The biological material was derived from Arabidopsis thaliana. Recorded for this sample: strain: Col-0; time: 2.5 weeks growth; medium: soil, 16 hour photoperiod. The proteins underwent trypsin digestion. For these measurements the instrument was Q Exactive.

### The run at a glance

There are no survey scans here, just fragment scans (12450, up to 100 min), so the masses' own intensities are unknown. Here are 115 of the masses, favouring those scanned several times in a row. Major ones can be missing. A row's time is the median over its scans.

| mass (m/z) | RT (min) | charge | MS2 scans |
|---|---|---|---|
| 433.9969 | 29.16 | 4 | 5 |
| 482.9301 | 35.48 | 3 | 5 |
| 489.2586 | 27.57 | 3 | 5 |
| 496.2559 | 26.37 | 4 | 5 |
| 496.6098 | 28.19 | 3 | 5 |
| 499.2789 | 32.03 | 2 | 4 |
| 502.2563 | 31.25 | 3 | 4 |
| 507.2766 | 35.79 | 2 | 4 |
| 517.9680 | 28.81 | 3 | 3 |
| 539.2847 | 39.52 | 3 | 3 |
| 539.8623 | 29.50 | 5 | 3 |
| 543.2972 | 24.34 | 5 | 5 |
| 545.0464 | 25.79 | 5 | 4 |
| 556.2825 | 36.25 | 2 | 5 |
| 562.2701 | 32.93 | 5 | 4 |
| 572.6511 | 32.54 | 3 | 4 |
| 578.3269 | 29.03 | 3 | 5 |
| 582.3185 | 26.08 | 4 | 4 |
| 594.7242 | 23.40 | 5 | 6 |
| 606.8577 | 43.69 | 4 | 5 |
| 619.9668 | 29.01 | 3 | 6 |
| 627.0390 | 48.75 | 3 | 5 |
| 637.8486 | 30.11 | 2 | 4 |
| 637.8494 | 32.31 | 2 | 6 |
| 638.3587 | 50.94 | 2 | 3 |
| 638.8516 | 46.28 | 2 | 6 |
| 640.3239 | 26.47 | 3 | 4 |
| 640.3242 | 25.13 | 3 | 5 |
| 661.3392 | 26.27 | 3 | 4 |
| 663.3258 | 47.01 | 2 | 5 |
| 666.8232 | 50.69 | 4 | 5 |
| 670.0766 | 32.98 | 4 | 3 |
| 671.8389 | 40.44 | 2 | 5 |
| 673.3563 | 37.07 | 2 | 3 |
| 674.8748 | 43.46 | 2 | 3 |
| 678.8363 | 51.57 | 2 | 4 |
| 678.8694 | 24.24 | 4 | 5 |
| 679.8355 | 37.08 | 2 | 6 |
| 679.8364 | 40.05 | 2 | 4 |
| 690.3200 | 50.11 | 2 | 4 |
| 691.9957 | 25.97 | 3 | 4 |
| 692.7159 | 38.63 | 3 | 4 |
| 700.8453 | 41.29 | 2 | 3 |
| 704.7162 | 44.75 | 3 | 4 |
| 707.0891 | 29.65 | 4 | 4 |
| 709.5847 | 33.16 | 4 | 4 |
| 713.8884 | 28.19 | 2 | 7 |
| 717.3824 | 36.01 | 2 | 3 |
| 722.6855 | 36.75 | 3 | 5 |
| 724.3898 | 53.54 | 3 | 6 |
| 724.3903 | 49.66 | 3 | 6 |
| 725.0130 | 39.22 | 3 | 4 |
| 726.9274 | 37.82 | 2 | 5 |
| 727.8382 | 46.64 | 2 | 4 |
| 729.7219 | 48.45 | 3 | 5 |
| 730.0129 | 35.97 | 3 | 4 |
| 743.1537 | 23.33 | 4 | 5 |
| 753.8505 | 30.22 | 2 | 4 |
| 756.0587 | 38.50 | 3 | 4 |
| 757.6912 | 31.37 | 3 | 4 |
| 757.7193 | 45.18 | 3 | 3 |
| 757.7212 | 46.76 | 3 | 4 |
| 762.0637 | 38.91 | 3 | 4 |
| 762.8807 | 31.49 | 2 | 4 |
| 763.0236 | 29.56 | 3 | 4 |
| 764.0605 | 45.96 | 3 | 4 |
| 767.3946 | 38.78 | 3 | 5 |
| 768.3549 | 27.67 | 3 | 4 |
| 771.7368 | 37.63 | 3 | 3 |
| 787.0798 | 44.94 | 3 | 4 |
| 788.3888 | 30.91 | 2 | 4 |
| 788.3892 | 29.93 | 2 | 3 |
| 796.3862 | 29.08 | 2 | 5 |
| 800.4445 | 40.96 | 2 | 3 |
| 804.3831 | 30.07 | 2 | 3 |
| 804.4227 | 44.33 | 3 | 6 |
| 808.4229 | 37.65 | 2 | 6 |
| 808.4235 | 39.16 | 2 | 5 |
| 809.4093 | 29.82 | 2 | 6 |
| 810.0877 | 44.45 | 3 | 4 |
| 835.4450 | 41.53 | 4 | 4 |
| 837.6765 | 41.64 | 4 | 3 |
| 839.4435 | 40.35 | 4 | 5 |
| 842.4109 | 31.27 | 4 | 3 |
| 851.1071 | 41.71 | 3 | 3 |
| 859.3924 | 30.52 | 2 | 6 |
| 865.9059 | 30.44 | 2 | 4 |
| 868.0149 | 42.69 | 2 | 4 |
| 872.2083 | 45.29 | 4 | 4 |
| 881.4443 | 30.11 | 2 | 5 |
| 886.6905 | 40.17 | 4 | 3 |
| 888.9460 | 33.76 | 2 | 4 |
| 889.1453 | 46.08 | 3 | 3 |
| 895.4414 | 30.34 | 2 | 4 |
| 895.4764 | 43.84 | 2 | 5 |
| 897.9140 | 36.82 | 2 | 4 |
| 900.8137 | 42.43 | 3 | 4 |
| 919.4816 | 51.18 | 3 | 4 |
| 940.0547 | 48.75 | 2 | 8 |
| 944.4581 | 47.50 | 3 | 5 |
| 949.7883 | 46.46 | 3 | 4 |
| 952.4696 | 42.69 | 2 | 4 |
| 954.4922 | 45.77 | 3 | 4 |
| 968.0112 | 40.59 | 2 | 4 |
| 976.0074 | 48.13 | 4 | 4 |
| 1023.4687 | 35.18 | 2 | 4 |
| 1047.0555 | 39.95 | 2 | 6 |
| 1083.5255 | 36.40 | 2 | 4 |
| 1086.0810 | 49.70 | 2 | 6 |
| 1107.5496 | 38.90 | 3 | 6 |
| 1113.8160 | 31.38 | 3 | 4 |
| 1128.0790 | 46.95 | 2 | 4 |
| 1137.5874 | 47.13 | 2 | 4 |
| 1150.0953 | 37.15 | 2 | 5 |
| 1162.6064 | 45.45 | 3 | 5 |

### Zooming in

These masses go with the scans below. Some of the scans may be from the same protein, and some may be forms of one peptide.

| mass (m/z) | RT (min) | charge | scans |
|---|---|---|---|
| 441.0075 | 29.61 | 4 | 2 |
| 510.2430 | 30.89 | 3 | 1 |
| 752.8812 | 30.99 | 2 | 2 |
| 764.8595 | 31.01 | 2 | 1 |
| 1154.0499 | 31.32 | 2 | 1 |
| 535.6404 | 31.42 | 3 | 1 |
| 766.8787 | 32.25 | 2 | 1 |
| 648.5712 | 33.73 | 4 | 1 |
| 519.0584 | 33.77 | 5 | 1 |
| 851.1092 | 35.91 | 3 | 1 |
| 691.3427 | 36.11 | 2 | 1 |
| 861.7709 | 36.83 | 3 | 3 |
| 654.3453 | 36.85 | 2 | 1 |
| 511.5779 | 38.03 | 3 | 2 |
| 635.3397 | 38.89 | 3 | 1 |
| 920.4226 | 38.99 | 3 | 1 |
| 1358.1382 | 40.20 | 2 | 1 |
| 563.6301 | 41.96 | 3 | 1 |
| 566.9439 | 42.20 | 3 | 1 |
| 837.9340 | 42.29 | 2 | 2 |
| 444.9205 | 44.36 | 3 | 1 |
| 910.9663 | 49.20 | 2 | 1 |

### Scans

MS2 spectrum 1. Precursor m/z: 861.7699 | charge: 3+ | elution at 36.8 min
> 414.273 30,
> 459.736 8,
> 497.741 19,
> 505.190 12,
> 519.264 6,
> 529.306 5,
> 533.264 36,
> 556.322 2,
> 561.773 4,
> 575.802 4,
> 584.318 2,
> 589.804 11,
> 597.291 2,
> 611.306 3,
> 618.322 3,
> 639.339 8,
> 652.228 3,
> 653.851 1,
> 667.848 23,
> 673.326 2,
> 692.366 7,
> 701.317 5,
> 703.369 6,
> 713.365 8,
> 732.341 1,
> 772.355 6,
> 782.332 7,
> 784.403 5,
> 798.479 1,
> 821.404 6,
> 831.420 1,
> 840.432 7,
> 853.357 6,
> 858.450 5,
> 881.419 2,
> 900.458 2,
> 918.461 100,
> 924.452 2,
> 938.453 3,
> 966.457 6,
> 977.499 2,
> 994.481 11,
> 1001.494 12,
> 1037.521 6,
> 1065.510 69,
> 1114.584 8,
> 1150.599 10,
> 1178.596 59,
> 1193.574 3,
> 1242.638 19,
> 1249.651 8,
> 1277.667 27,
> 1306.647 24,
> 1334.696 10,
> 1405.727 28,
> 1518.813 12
ID: LVAYHEAGH[Oxidation]ALVGALM[Oxidation]PEYDPVAK [0.75]
Source protein: ATP-dependent zinc metalloprotease FTSH 1, chloroplastic (FTSH1, Q39102) (or a close relative), if the peptide is right
Annotated peaks:
- y4, 414.273
- y5, 529.306
- y6, 692.366
- y7, 821.404
- y8, 918.461
- y8²⁺, 459.736
- y12, 1306.647
- y17²⁺, 900.458
- b5, 584.318
- b6, 713.365
- b7, 784.403
- b9, 994.481
- b9²⁺, 497.741
- b10, 1065.510
- b10²⁺, 533.264
- b11, 1178.596
- b11²⁺, 589.804
- b12, 1277.667
- b12²⁺, 639.339
- b13, 1334.696
- b13²⁺, 667.848
- b14, 1405.727
- b14²⁺, 703.369
- b15, 1518.813
- y9-CH4SO, 1001.494
- y10-CH4SO, 1114.584
- y12-CH4SO, 1242.638
- a10, 1037.521
- a11, 1150.599
- int. PEYDPV, 701.317

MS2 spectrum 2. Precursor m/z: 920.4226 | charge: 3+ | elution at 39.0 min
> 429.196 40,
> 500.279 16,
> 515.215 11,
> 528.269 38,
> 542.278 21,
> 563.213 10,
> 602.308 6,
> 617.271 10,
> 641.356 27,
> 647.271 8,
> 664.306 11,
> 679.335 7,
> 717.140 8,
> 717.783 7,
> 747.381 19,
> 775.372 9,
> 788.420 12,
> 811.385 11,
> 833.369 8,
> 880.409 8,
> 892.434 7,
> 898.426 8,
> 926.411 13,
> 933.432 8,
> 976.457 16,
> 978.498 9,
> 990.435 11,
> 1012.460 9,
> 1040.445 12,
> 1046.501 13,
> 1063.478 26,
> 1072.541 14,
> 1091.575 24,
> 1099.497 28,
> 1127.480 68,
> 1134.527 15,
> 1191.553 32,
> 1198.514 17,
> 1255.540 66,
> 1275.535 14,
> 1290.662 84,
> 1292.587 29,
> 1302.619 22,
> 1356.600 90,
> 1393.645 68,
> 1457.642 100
ID: VAEEVIFGDENVTTGASNDFM[Oxidation]QVS[Formyl]R [0.85]
Source protein: ATP-dependent zinc metalloprotease FTSH 1, chloroplastic (FTSH1, Q39102) (or a close relative)
Annotated peaks:
- y5, 664.306
- y6, 811.385
- y7, 926.411
- y8, 1040.445
- y9, 1127.480
- y10, 1198.514
- y11, 1255.540
- y12, 1356.600
- y13, 1457.642
- b4, 429.196
- b5, 528.269
- b6, 641.356
- b7, 788.420
- b12, 1302.619
- y5-NH3, 647.271
- y6-CH4SO, 747.381
- y9-CH4SO, 1063.478
- y10-CH4SO, 1134.527
- y12-CH4SO, 1292.587
- y13-CH4SO, 1393.645

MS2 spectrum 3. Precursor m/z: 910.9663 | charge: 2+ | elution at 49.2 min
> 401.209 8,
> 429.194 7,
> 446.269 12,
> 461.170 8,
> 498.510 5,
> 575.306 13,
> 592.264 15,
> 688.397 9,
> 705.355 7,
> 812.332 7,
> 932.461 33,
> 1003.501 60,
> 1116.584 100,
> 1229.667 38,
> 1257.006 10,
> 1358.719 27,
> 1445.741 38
ID: LDFSEILADEIEADLK [0.99]
Source protein: Probable nucleolar protein 5-2 (NOP5-2, Q9MAB3)
Annotated peaks:
- y5, 575.306
- y6, 688.397
- y8, 932.461
- y9, 1003.501
- y10, 1116.584
- y11, 1229.667
- y12, 1358.719
- y13, 1445.741
- b5, 592.264
- b6, 705.355

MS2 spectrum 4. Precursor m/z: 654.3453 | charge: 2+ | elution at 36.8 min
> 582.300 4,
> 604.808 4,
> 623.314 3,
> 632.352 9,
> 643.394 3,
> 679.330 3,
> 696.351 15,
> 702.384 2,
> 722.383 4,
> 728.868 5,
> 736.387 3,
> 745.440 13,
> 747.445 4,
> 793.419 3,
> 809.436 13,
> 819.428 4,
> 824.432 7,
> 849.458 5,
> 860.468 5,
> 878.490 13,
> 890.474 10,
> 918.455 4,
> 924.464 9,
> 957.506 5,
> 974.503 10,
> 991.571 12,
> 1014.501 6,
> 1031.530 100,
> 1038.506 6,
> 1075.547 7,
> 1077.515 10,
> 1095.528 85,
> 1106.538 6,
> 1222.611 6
ID: VIGNDLNM[Oxidation]IFR [0.99]
Source protein: ABC transporter B family member 26, chloroplastic (ABCB26, Q8RY46)
Annotated peaks:
- y5, 696.351
- y6, 809.436
- y7, 924.464
- y8, 1038.506
- y9, 1095.528
- y10²⁺, 604.808
- y5-CH4SO, 632.352
- y5-NH3, 679.330
- y6-CH4SO, 745.440
- y7-CH4SO, 860.468
- y8-CH4SO, 974.503
- y9-CH4SO, 1031.530
- y9-H2O, 1077.515

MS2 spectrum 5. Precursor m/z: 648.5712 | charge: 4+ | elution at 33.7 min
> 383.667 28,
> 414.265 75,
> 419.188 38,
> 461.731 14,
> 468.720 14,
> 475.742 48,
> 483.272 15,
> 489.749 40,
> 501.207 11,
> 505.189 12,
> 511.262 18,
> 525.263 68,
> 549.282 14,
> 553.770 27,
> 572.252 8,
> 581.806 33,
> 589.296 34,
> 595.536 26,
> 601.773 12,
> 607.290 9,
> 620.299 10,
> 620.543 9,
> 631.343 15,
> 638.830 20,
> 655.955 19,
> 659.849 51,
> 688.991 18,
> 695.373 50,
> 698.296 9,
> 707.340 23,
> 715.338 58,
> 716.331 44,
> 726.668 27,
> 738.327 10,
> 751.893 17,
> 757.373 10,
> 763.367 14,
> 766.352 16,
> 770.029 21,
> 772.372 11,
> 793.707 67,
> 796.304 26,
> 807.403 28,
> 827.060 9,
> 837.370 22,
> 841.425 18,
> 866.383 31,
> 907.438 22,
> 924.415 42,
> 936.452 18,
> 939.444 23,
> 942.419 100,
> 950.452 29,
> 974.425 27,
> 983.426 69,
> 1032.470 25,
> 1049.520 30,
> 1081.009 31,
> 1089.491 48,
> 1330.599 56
ID: LVAYHEAGHALVGALM[Oxidation]PEYDPVAK and an aluminium ion in place of three protons (+23.958 Da), position not fixed by the fragments [0.90]
Source protein: ATP-dependent zinc metalloprotease FTSH 1, chloroplastic (FTSH1, Q39102) (or a close relative)
Annotated peaks:
- y8, 942.419
- y10²⁺, 601.773
- y12, 1330.599
- y13²⁺, 715.338
- y15²⁺, 807.403
- y21³⁺, 770.029
- y22³⁺, 793.707
- y22⁴⁺, 595.536
- y23⁴⁺, 620.299
- b8, 841.425
- b9²⁺, 489.749
- b10, 1049.520
- b10²⁺, 525.263
- b11²⁺, 581.806
- b12²⁺, 631.343
- b13²⁺, 659.849
- b14²⁺, 695.373
- b18²⁺, 950.452
- b20²⁺, 1089.491
- b20³⁺, 726.668
- y8-H2O, 924.415
- y14-NH3²⁺, 763.367

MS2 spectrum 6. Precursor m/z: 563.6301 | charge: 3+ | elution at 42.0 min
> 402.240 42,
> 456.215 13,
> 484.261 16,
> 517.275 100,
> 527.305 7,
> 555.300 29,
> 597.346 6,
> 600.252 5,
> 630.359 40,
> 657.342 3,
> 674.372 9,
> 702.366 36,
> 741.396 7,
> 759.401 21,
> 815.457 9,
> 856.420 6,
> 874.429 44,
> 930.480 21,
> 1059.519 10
ID: APC[Propionamide]IVFIDEIDAVGR [0.65]
Source protein: ATP-dependent zinc metalloprotease FTSH 1, chloroplastic (FTSH1, Q39102) (or a close relative), if the peptide is right
Annotated peaks:
- y5, 517.275
- y6, 630.359
- y7, 759.401
- y8, 874.429
- b5, 555.300
- b6, 702.366
- b7, 815.457
- b8, 930.480
- b9, 1059.519
- y7-H2O, 741.396
- y8-H2O, 856.420
- a5, 527.305
- a6, 674.372
- int. PC[Propionamide]IV, 484.261

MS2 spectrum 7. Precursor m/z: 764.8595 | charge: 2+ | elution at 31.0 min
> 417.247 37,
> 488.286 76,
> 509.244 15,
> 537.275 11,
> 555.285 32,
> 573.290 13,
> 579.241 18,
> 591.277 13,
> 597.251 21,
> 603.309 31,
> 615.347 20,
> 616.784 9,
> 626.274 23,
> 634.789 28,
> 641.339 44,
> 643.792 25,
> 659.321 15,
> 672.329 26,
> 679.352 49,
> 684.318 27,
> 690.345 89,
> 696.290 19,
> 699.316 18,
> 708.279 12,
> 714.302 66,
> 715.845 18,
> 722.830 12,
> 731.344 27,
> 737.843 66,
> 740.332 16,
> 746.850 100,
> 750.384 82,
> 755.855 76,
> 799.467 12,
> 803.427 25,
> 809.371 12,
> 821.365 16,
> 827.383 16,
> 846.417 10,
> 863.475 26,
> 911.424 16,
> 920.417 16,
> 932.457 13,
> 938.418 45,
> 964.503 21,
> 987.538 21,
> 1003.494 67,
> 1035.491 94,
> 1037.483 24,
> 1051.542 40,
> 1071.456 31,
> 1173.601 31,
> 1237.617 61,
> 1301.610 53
ID: EISKDEISDALER with an aluminium ion in place of three protons (+23.958 Da) (unlocalised) [0.90]
Source protein: ATP-dependent zinc metalloprotease FTSH 1, chloroplastic (FTSH1, Q39102) (or a close relative)
Annotated peaks:
- y3, 417.247
- y4, 488.286
- y5, 603.309
- y6, 690.345
- y7, 803.427
- y8, 932.457
- y9, 1071.456
- y11²⁺, 643.792
- b5, 597.251
- y6-H2O, 672.329
- y10-H2O²⁺, 591.277
- y11-H2O²⁺, 634.789
- b5-H2O, 579.241
- b6-H2O, 708.279
- b7-H2O, 821.365
- precursor-H2O²⁺, 755.855

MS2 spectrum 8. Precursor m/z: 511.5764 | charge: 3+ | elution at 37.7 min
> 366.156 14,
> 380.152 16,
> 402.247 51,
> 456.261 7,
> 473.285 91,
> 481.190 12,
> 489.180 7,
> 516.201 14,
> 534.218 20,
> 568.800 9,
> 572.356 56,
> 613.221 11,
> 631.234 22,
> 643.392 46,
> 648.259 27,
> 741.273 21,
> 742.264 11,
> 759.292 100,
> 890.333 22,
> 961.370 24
ID: SYLENQMAVALGGR, carrying an aluminium ion in place of three protons (+23.958 Da) at an undetermined site [0.40]
Source protein: ATP-dependent zinc metalloprotease FTSH 1, chloroplastic (FTSH1, Q39102) (or a close relative), if the peptide is right
Annotated peaks:
- y4, 402.247
- y5, 473.285
- y6, 572.356
- y7, 643.392
- b5, 631.234
- b6, 759.292
- b7, 890.333
- b8, 961.370
- y5-NH3, 456.261
- b5-H2O, 613.221
- b6-NH3, 742.264

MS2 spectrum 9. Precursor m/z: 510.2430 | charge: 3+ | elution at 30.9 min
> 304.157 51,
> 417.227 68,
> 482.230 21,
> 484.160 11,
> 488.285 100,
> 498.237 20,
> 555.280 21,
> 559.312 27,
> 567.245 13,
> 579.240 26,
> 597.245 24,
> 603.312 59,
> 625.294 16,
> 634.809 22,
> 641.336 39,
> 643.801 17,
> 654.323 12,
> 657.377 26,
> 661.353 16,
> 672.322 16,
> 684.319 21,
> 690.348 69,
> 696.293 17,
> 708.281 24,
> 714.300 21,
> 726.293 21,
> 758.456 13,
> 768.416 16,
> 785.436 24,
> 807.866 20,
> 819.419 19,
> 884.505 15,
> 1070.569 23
Same neutral mass as scan 7, at another charge and at about the same time. Recurring here: that scan's b5, y4, y5, y6 and y11²⁺.
ID: EISKDEISDALER with an aluminium ion in place of three protons (+23.958 Da); the site is not settled [0.90]
Source protein: ATP-dependent zinc metalloprotease FTSH 1, chloroplastic (FTSH1, Q39102) (or a close relative)
Annotated peaks:
- y2, 304.157
- y4, 488.285
- y5, 603.312
- y6, 690.348
- y11²⁺, 643.801
- b5, 597.245
- b6, 726.293
- y6-H2O, 672.322
- b5-H2O, 579.240
- b6-H2O, 708.281
- int. SKD[Cation:Al]E, 484.160

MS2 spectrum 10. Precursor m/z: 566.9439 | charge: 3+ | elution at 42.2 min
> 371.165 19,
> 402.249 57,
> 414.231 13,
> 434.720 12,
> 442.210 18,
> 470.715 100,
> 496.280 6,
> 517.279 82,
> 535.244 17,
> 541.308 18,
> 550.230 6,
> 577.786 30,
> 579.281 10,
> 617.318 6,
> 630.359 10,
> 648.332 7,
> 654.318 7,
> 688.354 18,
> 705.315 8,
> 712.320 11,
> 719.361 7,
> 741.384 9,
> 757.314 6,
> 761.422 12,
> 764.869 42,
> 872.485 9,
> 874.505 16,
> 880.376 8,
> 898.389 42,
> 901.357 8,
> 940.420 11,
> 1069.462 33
ID: APC[Carbamidomethyl]IVFIDEIDAVGR plus an aluminium ion in place of three protons (+23.958 Da), site not determined [0.90]
Source protein: ATP-dependent zinc metalloprotease FTSH 1, chloroplastic (FTSH1, Q39102) (or a close relative)
Annotated peaks:
- y4, 402.249
- y5, 517.279
- y6, 630.359
- y8, 898.389
- b4, 442.210
- b6, 688.354
- b8, 940.420
- b9, 1069.462
- y7-H2O, 741.384
- y8-H2O, 880.376
- int. PC[Carbamidomethyl]IVF, 617.318

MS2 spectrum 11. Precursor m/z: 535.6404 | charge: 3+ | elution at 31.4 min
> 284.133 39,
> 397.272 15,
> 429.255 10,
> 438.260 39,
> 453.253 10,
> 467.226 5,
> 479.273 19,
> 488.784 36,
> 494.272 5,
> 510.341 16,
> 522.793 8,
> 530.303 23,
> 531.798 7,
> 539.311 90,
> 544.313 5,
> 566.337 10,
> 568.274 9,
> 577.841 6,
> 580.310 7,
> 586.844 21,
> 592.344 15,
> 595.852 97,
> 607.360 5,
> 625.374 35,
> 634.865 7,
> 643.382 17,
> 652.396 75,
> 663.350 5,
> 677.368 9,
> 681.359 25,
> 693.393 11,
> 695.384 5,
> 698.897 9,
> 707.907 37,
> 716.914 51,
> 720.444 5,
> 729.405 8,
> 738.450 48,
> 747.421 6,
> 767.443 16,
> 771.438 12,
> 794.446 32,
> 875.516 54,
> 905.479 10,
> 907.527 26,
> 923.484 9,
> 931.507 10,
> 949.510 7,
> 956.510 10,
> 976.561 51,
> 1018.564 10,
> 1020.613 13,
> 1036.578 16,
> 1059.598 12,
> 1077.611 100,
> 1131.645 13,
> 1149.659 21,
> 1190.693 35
ID: ATEIITTHIDILHK [0.99]
Source protein: ATP-dependent zinc metalloprotease FTSH 1, chloroplastic (FTSH1, Q39102)
Annotated peaks:
- y4, 510.341
- y5, 625.374
- y6, 738.450
- y7, 875.516
- y7²⁺, 438.260
- y8, 976.561
- y8²⁺, 488.784
- y9, 1077.611
- y9²⁺, 539.311
- y10, 1190.693
- y10²⁺, 595.852
- y11²⁺, 652.396
- y12²⁺, 716.914
- y13²⁺, 767.443
- y5-H2O, 607.360
- y6-H2O, 720.444
- y7-H2O²⁺, 429.255
- y9-H2O, 1059.598
- y9-H2O²⁺, 530.303
- y10-H2O²⁺, 586.844
- y11-H2O²⁺, 643.382
- y12-H2O²⁺, 707.907
- int. THID, 467.226

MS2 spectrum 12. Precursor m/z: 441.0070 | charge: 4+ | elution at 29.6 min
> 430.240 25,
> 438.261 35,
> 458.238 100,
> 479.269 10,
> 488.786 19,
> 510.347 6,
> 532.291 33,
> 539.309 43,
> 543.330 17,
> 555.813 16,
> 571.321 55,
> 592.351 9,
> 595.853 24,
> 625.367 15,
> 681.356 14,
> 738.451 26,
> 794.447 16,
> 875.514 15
Against scan 11, the neutral mass is about 156.10 Da heavier. Shared peaks include that scan's y4, y5, y6, y7, y7²⁺, y8²⁺, y9²⁺ and y10²⁺.
ID: RATEIITTHIDILHK [0.99]
Source protein: ATP-dependent zinc metalloprotease FTSH 1, chloroplastic (FTSH1, Q39102)
Annotated peaks:
- y4, 510.347
- y5, 625.367
- y6, 738.451
- y7, 875.514
- y7²⁺, 438.261
- y8²⁺, 488.786
- y9²⁺, 539.309
- y10²⁺, 595.853
- b4, 458.238
- b5, 571.321
- y14-NH3²⁺, 794.447
- a4, 430.240
- a5, 543.330

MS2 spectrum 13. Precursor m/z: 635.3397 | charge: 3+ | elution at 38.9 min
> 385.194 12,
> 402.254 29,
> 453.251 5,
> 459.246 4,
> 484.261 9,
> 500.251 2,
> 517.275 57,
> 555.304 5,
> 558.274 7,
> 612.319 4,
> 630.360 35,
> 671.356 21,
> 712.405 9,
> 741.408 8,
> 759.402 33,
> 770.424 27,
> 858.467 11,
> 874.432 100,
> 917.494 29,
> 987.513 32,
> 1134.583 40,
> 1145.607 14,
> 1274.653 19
Against scan 10, this peptide measures about 205.19 Da heavier. Shared peaks include scan 10's y5 and y6. Shifted by that mass: that scan's b8 to 1145.607 (b10 here), b9 to 1274.653 (b11 here).
ID: SK[Methyl]APC[Carbamidomethyl]IVFIDEIDAVGR [0.85]
Source protein: ATP-dependent zinc metalloprotease FTSH 1, chloroplastic (FTSH1, Q39102) (or a close relative)
Annotated peaks:
- y5, 517.275
- y6, 630.360
- y7, 759.402
- y8, 874.432
- y9, 987.513
- y10, 1134.583
- b5, 558.274
- b6, 671.356
- b7, 770.424
- b8, 917.494
- b8²⁺, 459.246
- b10, 1145.607
- b11, 1274.653
- y5-NH3, 500.251

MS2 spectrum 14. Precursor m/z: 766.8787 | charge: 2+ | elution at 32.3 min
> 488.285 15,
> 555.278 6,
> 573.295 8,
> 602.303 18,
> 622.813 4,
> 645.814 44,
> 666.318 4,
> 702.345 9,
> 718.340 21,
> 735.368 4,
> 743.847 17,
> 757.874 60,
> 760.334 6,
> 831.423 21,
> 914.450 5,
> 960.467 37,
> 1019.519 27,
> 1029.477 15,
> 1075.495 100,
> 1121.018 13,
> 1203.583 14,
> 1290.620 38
Against scan 7, the neutral mass is about 4.04 Da heavier. The peaks in common include that scan's y4. Moved by the same mass, divided by the ion's charge: that scan's y9 to 1075.495, y11²⁺ to 645.814.
ID: EISKDEIS[Formyl]DALER [0.90]
Source protein: ATP-dependent zinc metalloprotease FTSH 1, chloroplastic (FTSH1, Q39102) (or a close relative)
Annotated peaks:
- y4, 488.285
- y6, 718.340
- y7, 831.423
- y8, 960.467
- y9, 1075.495
- y10, 1203.583
- y10²⁺, 602.303
- y11, 1290.620
- y11²⁺, 645.814
- b5, 573.295
- b5-H2O, 555.278
- precursor-H2O²⁺, 757.874

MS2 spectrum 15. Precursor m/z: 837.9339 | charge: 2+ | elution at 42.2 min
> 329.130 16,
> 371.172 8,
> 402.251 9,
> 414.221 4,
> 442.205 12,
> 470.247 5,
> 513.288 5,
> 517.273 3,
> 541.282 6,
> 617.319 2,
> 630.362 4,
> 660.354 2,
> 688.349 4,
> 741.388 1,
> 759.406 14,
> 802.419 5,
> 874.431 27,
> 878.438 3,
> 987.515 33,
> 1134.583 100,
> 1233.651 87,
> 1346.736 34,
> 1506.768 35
Relative to scan 10, this peptide measures about 23.96 Da lighter. The peaks in common include scan 10's b4, b6, y4, y5 and y6. Moved by the same mass: that scan's y8 to 874.431.
ID: APC[Carbamidomethyl]IVFIDEIDAVGR [0.99]
Source protein: ATP-dependent zinc metalloprotease FTSH 1, chloroplastic (FTSH1, Q39102) (or a close relative)
Annotated peaks:
- y4, 402.251
- y5, 517.273
- y6, 630.362
- y7, 759.406
- y8, 874.431
- y9, 987.515
- y10, 1134.583
- y11, 1233.651
- y11²⁺, 617.319
- y12, 1346.736
- y13, 1506.768
- y14²⁺, 802.419
- b3, 329.130
- b4, 442.205
- b5, 541.282
- b6, 688.349
- y7-H2O, 741.388
- a4, 414.221
- a5, 513.288
- a6, 660.354
- int. PC[Carbamidomethyl]IV, 470.247

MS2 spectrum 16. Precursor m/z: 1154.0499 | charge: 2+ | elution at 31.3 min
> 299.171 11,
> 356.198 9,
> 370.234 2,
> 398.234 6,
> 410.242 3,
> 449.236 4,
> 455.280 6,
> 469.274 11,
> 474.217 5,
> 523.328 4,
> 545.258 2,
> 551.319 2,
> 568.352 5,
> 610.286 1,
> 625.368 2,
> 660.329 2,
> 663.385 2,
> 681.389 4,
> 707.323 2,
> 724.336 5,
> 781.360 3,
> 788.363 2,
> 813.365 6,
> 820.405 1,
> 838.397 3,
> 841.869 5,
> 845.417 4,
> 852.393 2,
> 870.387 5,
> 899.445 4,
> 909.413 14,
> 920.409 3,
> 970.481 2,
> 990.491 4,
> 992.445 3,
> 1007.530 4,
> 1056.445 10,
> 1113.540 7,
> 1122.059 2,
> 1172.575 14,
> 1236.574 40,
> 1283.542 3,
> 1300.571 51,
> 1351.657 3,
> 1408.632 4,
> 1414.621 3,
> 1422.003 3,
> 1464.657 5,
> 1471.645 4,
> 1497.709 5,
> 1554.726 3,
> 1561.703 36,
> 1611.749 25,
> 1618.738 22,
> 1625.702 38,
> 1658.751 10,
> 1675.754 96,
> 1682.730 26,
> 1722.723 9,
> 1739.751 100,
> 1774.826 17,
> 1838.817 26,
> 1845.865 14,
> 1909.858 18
ID: IGQVAVGGPGGNPFM[Oxidation]GQQM[Oxidation]SSQK [0.99]
Source protein: ATP-dependent zinc metalloprotease FTSH 1, chloroplastic (FTSH1, Q39102)
Annotated peaks:
- y4, 449.236
- y6, 724.336
- y7, 852.393
- y8, 909.413
- y9, 1056.445
- y11, 1300.571
- y12, 1414.621
- y13, 1471.645
- y15, 1625.702
- y15²⁺, 813.365
- y16, 1682.730
- y16²⁺, 841.869
- y17, 1739.751
- y17²⁺, 870.387
- y18, 1838.817
- y19, 1909.858
- b3, 299.171
- b4, 398.234
- b5, 469.274
- b6, 568.352
- b7, 625.368
- b12, 1007.530
- y6-CH4SO, 660.329
- y8-CH4SO, 845.417
- y9-CH4SO, 992.445
- y11-CH4SO, 1236.574
- y11-NH3, 1283.542
- y14-CH4SO, 1464.657
- y15-CH4SO, 1561.703
- y15-CH4SO²⁺, 781.360
- y16-CH4SO, 1618.738
- y17-CH4SO, 1675.754
- y17-NH3, 1722.723
- y18-CH4SO, 1774.826
- y19-CH4SO, 1845.865
- b6-NH3, 551.319
- b12-NH3, 990.491

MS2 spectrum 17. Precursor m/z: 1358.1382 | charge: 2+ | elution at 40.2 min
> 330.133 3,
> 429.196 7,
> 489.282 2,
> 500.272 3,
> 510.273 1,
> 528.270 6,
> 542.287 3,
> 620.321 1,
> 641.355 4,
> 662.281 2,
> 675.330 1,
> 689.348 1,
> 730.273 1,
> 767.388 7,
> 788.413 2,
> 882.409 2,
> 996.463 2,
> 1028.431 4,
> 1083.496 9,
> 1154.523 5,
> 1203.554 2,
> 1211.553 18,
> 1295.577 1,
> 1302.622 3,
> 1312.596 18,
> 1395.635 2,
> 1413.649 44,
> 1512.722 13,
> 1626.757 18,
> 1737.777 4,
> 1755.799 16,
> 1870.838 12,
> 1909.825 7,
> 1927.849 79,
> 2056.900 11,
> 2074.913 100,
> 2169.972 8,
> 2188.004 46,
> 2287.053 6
Relative to scan 2, the neutral mass is about 43.98 Da lighter. Shared peaks include scan 2's b4, b5, b6, b7 and b12. Shifted by that mass: that scan's y5 to 620.321, y6 to 767.388, y7 to 882.409, y8 to 996.463, y9 to 1083.496.
ID: VAEEVIFGDENVTTGASNDFMQVSR [0.99]
Source protein: ATP-dependent zinc metalloprotease FTSH 1, chloroplastic (FTSH1, Q39102) (or a close relative)
Annotated peaks:
- y4, 489.282
- y5, 620.321
- y6, 767.388
- y7, 882.409
- y8, 996.463
- y9, 1083.496
- y10, 1154.523
- y11, 1211.553
- y12, 1312.596
- y13, 1413.649
- y14, 1512.722
- y15, 1626.757
- y16, 1755.799
- y17, 1870.838
- y18, 1927.849
- y19, 2074.913
- y20, 2188.004
- y21, 2287.053
- b4, 429.196
- b5, 528.270
- b6, 641.355
- b7, 788.413
- b11, 1203.554
- b12, 1302.622
- y12-NH3, 1295.577
- y13-H2O, 1395.635
- y16-H2O, 1737.777
- y18-H2O, 1909.825
- y19-H2O, 2056.900
- y20-H2O, 2169.972
- a5, 500.272
- int. AEE, 330.133

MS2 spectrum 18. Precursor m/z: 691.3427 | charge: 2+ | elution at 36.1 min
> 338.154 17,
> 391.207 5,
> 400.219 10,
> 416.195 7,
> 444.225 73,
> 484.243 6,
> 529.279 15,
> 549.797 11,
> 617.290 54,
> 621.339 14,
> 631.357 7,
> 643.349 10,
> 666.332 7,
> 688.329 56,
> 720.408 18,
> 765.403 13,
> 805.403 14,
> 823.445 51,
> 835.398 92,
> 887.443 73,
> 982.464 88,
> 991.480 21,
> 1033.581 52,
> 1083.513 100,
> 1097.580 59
ID: AGGLTFFAPSEER [0.90]
Source protein: ATP-dependent zinc metalloprotease FTSH 1, chloroplastic (FTSH1, Q39102) (or a close relative)
Annotated peaks:
- y5, 617.290
- y6, 688.329
- y7, 835.398
- y8, 982.464
- y9, 1083.513
- b5, 400.219
- b8, 765.403
- b6-H2O, 529.279

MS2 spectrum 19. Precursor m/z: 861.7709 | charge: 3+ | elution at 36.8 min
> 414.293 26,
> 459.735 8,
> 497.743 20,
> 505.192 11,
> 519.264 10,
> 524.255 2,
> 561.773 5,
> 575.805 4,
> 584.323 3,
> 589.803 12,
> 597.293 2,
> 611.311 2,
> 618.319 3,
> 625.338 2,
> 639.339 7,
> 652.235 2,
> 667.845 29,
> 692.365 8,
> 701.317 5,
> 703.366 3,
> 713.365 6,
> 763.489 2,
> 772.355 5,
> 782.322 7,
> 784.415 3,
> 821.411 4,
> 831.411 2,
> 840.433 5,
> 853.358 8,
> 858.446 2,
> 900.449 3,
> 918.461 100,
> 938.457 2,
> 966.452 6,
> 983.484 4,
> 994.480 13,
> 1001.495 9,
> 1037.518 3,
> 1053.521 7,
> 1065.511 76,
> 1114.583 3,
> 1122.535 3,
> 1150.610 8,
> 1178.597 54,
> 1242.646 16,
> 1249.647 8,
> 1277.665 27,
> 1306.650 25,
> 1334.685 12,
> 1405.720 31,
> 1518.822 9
ID: LVAYHEAGH[Oxidation]ALVGALM[Oxidation]PEYDPVAK [0.70]
Source protein: ATP-dependent zinc metalloprotease FTSH 1, chloroplastic (FTSH1, Q39102) (or a close relative), if the peptide is right
Annotated peaks:
- y6, 692.365
- y7, 821.411
- y8, 918.461
- y8²⁺, 459.735
- y12, 1306.650
- y17²⁺, 900.449
- b5, 584.323
- b6, 713.365
- b9, 994.480
- b9²⁺, 497.743
- b10, 1065.511
- b11, 1178.597
- b11²⁺, 589.803
- b12, 1277.665
- b12²⁺, 639.339
- b13, 1334.685
- b13²⁺, 667.845
- b14, 1405.720
- b14²⁺, 703.366
- b15, 1518.822
- y9-CH4SO, 1001.495
- y10-CH4SO, 1114.583
- y12-CH4SO, 1242.646
- b10-H2O²⁺, 524.255
- a10, 1037.518
- a11, 1150.610
- int. PEYD, 505.192
- int. PEYDPV, 701.317

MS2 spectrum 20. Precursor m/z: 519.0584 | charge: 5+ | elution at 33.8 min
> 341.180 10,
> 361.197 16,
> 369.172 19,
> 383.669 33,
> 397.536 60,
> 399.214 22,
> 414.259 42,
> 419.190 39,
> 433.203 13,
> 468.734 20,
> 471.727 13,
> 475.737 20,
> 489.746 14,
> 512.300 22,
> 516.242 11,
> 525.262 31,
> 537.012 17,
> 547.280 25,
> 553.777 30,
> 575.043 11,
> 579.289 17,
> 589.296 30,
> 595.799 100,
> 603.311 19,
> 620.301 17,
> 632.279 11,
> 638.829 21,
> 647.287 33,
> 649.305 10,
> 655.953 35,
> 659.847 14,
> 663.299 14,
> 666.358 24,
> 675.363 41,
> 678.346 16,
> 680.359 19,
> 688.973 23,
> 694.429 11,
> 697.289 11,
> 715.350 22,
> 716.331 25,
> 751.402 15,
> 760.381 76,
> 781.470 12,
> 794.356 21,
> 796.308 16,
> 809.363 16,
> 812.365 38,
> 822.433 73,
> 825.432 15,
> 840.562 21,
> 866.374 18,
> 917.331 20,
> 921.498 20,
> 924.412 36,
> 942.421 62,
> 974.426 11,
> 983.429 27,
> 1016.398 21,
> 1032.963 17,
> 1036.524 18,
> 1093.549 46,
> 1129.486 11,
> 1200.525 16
Same neutral mass and time as scan 5, whose b9²⁺, b10²⁺, b13²⁺, y8, y13²⁺ and y23⁴⁺ are here too. So it is probably the same peptide, although on its own this scan gives no match.
ID: unknown

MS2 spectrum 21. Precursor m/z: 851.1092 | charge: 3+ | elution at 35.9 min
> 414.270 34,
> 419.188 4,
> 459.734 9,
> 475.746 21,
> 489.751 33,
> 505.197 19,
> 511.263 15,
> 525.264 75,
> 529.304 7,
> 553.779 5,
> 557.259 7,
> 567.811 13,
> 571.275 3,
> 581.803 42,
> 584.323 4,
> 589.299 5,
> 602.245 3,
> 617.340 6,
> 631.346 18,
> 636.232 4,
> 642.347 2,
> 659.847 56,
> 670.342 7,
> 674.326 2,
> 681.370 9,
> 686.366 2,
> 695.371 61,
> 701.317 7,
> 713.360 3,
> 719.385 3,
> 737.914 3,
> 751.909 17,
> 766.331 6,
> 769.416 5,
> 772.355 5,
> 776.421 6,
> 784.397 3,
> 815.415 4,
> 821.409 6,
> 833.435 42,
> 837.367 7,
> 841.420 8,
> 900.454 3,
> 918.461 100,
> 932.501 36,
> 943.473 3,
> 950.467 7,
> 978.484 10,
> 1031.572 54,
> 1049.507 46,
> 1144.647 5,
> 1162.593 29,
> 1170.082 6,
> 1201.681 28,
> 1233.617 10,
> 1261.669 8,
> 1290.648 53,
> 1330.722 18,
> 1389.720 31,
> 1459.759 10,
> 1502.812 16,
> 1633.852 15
Against scan 5, this peptide measures about 39.95 Da lighter. Recurring here: that scan's b8, b9²⁺, b10, b10²⁺, b11²⁺, b12²⁺, b13²⁺ and b14²⁺. Shifted by that mass: scan 5's y12 to 1290.648.
ID: LVAYHEAGHALVGALMPEYDPVAK [0.99]
Source protein: ATP-dependent zinc metalloprotease FTSH 1, chloroplastic (FTSH1, Q39102) (or a close relative)
Annotated peaks:
- y4, 414.270
- y5, 529.304
- y7, 821.409
- y8, 918.461
- y8²⁺, 459.734
- y11, 1233.617
- y12, 1290.648
- y22²⁺, 1170.082
- b5, 584.323
- b6, 713.360
- b7, 784.397
- b8, 841.420
- b9, 978.484
- b9²⁺, 489.751
- b10, 1049.507
- b10²⁺, 525.264
- b11, 1162.593
- b11²⁺, 581.803
- b12, 1261.669
- b12²⁺, 631.346
- b13²⁺, 659.847
- b14, 1389.720
- b14²⁺, 695.371
- b15, 1502.812
- b15²⁺, 751.909
- b16, 1633.852
- y8-H2O, 900.454
- b14-H2O²⁺, 686.366
- int. PEYDP, 602.245
- int. PEYDPV, 701.317

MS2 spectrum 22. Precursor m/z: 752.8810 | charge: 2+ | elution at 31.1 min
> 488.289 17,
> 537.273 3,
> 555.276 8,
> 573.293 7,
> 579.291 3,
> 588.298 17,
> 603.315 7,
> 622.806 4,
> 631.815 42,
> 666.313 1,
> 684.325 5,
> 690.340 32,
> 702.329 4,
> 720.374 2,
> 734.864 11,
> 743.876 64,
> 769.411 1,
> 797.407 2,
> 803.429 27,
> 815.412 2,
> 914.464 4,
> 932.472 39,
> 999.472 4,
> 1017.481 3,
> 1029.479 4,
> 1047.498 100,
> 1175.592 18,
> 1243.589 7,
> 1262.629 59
Compared with scan 7, this peptide measures about 23.96 Da lighter. Recurring here: that scan's y4, y5, y6, y7 and y8. Shifted by that mass, divided by the ion's charge: scan 7's b5 to 573.293, y9 to 1047.498, y11²⁺ to 631.815.
ID: EISKDEISDALER [0.99]
Source protein: ATP-dependent zinc metalloprotease FTSH 1, chloroplastic (FTSH1, Q39102) (or a close relative)
Annotated peaks:
- y4, 488.289
- y5, 603.315
- y6, 690.340
- y7, 803.429
- y8, 932.472
- y9, 1047.498
- y10, 1175.592
- y10²⁺, 588.298
- y11, 1262.629
- y11²⁺, 631.815
- b5, 573.293
- b6, 702.329
- b7, 815.412
- b9, 1017.481
- y8-H2O, 914.464
- y9-H2O, 1029.479
- y10-H2O²⁺, 579.291
- y11-H2O²⁺, 622.806
- b5-H2O, 555.276
- b6-H2O, 684.325
- b7-H2O, 797.407
- b9-H2O, 999.472
- precursor-H2O²⁺, 743.876

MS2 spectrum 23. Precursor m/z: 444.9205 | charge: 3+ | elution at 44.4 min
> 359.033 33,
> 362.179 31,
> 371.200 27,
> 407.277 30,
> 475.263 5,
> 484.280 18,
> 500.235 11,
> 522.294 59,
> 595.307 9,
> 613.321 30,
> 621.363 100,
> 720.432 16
ID: LELQEVVDFLK [0.90]
Source protein: ATP-dependent zinc metalloprotease FTSH 1, chloroplastic (FTSH1, Q39102) (or a close relative)
Annotated peaks:
- y4, 522.294
- y5, 621.363
- y6, 720.432
- b4, 484.280
- b5, 613.321
- b5-H2O, 595.307
- int. ELQE, 500.235

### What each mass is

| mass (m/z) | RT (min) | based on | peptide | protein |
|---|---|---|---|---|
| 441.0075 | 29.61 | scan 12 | RATEIITTHIDILHK | FTSH1 |
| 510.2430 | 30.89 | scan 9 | EISKDEISDALER and an aluminium ion in place of three protons (+23.958 Da), position not fixed by the fragments | FTSH1 (or a close relative) |
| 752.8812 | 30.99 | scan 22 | EISKDEISDALER | FTSH1 (or a close relative) |
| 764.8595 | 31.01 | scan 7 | EISKDEISDALER and an aluminium ion in place of three protons (+23.958 Da), position not fixed by the fragments | FTSH1 (or a close relative) |
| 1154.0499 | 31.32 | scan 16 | IGQVAVGGPGGNPFM[Oxidation]GQQM[Oxidation]SSQK | FTSH1 |
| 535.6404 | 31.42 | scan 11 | ATEIITTHIDILHK | FTSH1 |
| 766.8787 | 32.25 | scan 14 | EISKDEIS[Formyl]DALER | FTSH1 (or a close relative) |
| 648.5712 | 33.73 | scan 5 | LVAYHEAGHALVGALM[Oxidation]PEYDPVAK plus an aluminium ion in place of three protons (+23.958 Da), site not determined | FTSH1 (or a close relative) |
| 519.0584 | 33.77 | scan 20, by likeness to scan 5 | LVAYHEAGHALVGALM[Oxidation]PEYDPVAK + an aluminium ion in place of three protons (+23.958 Da) (site open) | FTSH1 (or a close relative) |
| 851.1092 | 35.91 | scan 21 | LVAYHEAGHALVGALMPEYDPVAK | FTSH1 (or a close relative) |
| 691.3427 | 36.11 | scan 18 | AGGLTFFAPSEER | FTSH1 (or a close relative) |
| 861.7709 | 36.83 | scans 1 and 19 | LVAYHEAGH[Oxidation]ALVGALM[Oxidation]PEYDPVAK (uncertain) | FTSH1 (or a close relative), if the peptide is right |
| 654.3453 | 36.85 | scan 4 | VIGNDLNM[Oxidation]IFR | ABCB26 |
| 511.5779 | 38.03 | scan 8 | SYLENQMAVALGGR with an aluminium ion in place of three protons (+23.958 Da); the site is not settled (only a guess) | FTSH1 (or a close relative), if the peptide is right |
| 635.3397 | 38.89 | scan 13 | SK[Methyl]APC[Carbamidomethyl]IVFIDEIDAVGR | FTSH1 (or a close relative) |
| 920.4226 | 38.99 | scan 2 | VAEEVIFGDENVTTGASNDFM[Oxidation]QVS[Formyl]R | FTSH1 (or a close relative) |
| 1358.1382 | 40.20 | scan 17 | VAEEVIFGDENVTTGASNDFMQVSR | FTSH1 (or a close relative) |
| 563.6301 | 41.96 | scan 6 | APC[Propionamide]IVFIDEIDAVGR (uncertain) | FTSH1 (or a close relative), if the peptide is right |
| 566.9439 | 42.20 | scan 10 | APC[Carbamidomethyl]IVFIDEIDAVGR plus an aluminium ion in place of three protons (+23.958 Da), site not determined | FTSH1 (or a close relative) |
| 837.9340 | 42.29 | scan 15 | APC[Carbamidomethyl]IVFIDEIDAVGR | FTSH1 (or a close relative) |
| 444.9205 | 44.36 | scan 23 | LELQEVVDFLK | FTSH1 (or a close relative) |
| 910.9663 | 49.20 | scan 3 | LDFSEILADEIEADLK | NOP5-2 |

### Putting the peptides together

- Scans 2, 5, 7, 9, 10, 11, 12, 13, 14, 15, 16, 17, 18, 21, 22 and 23: 10 peptides of ATP-dependent zinc metalloprotease FTSH 1, chloroplastic (FTSH1, Q39102). These scans cover residues 272-282, 352-368, 489-501, 520-543, 552-564, 587-611, 626-648 and 672-686 of its 716 residues. 7 of the peptides could also come from a close relative. Scans 1, 6, 8 and 19 may belong here too.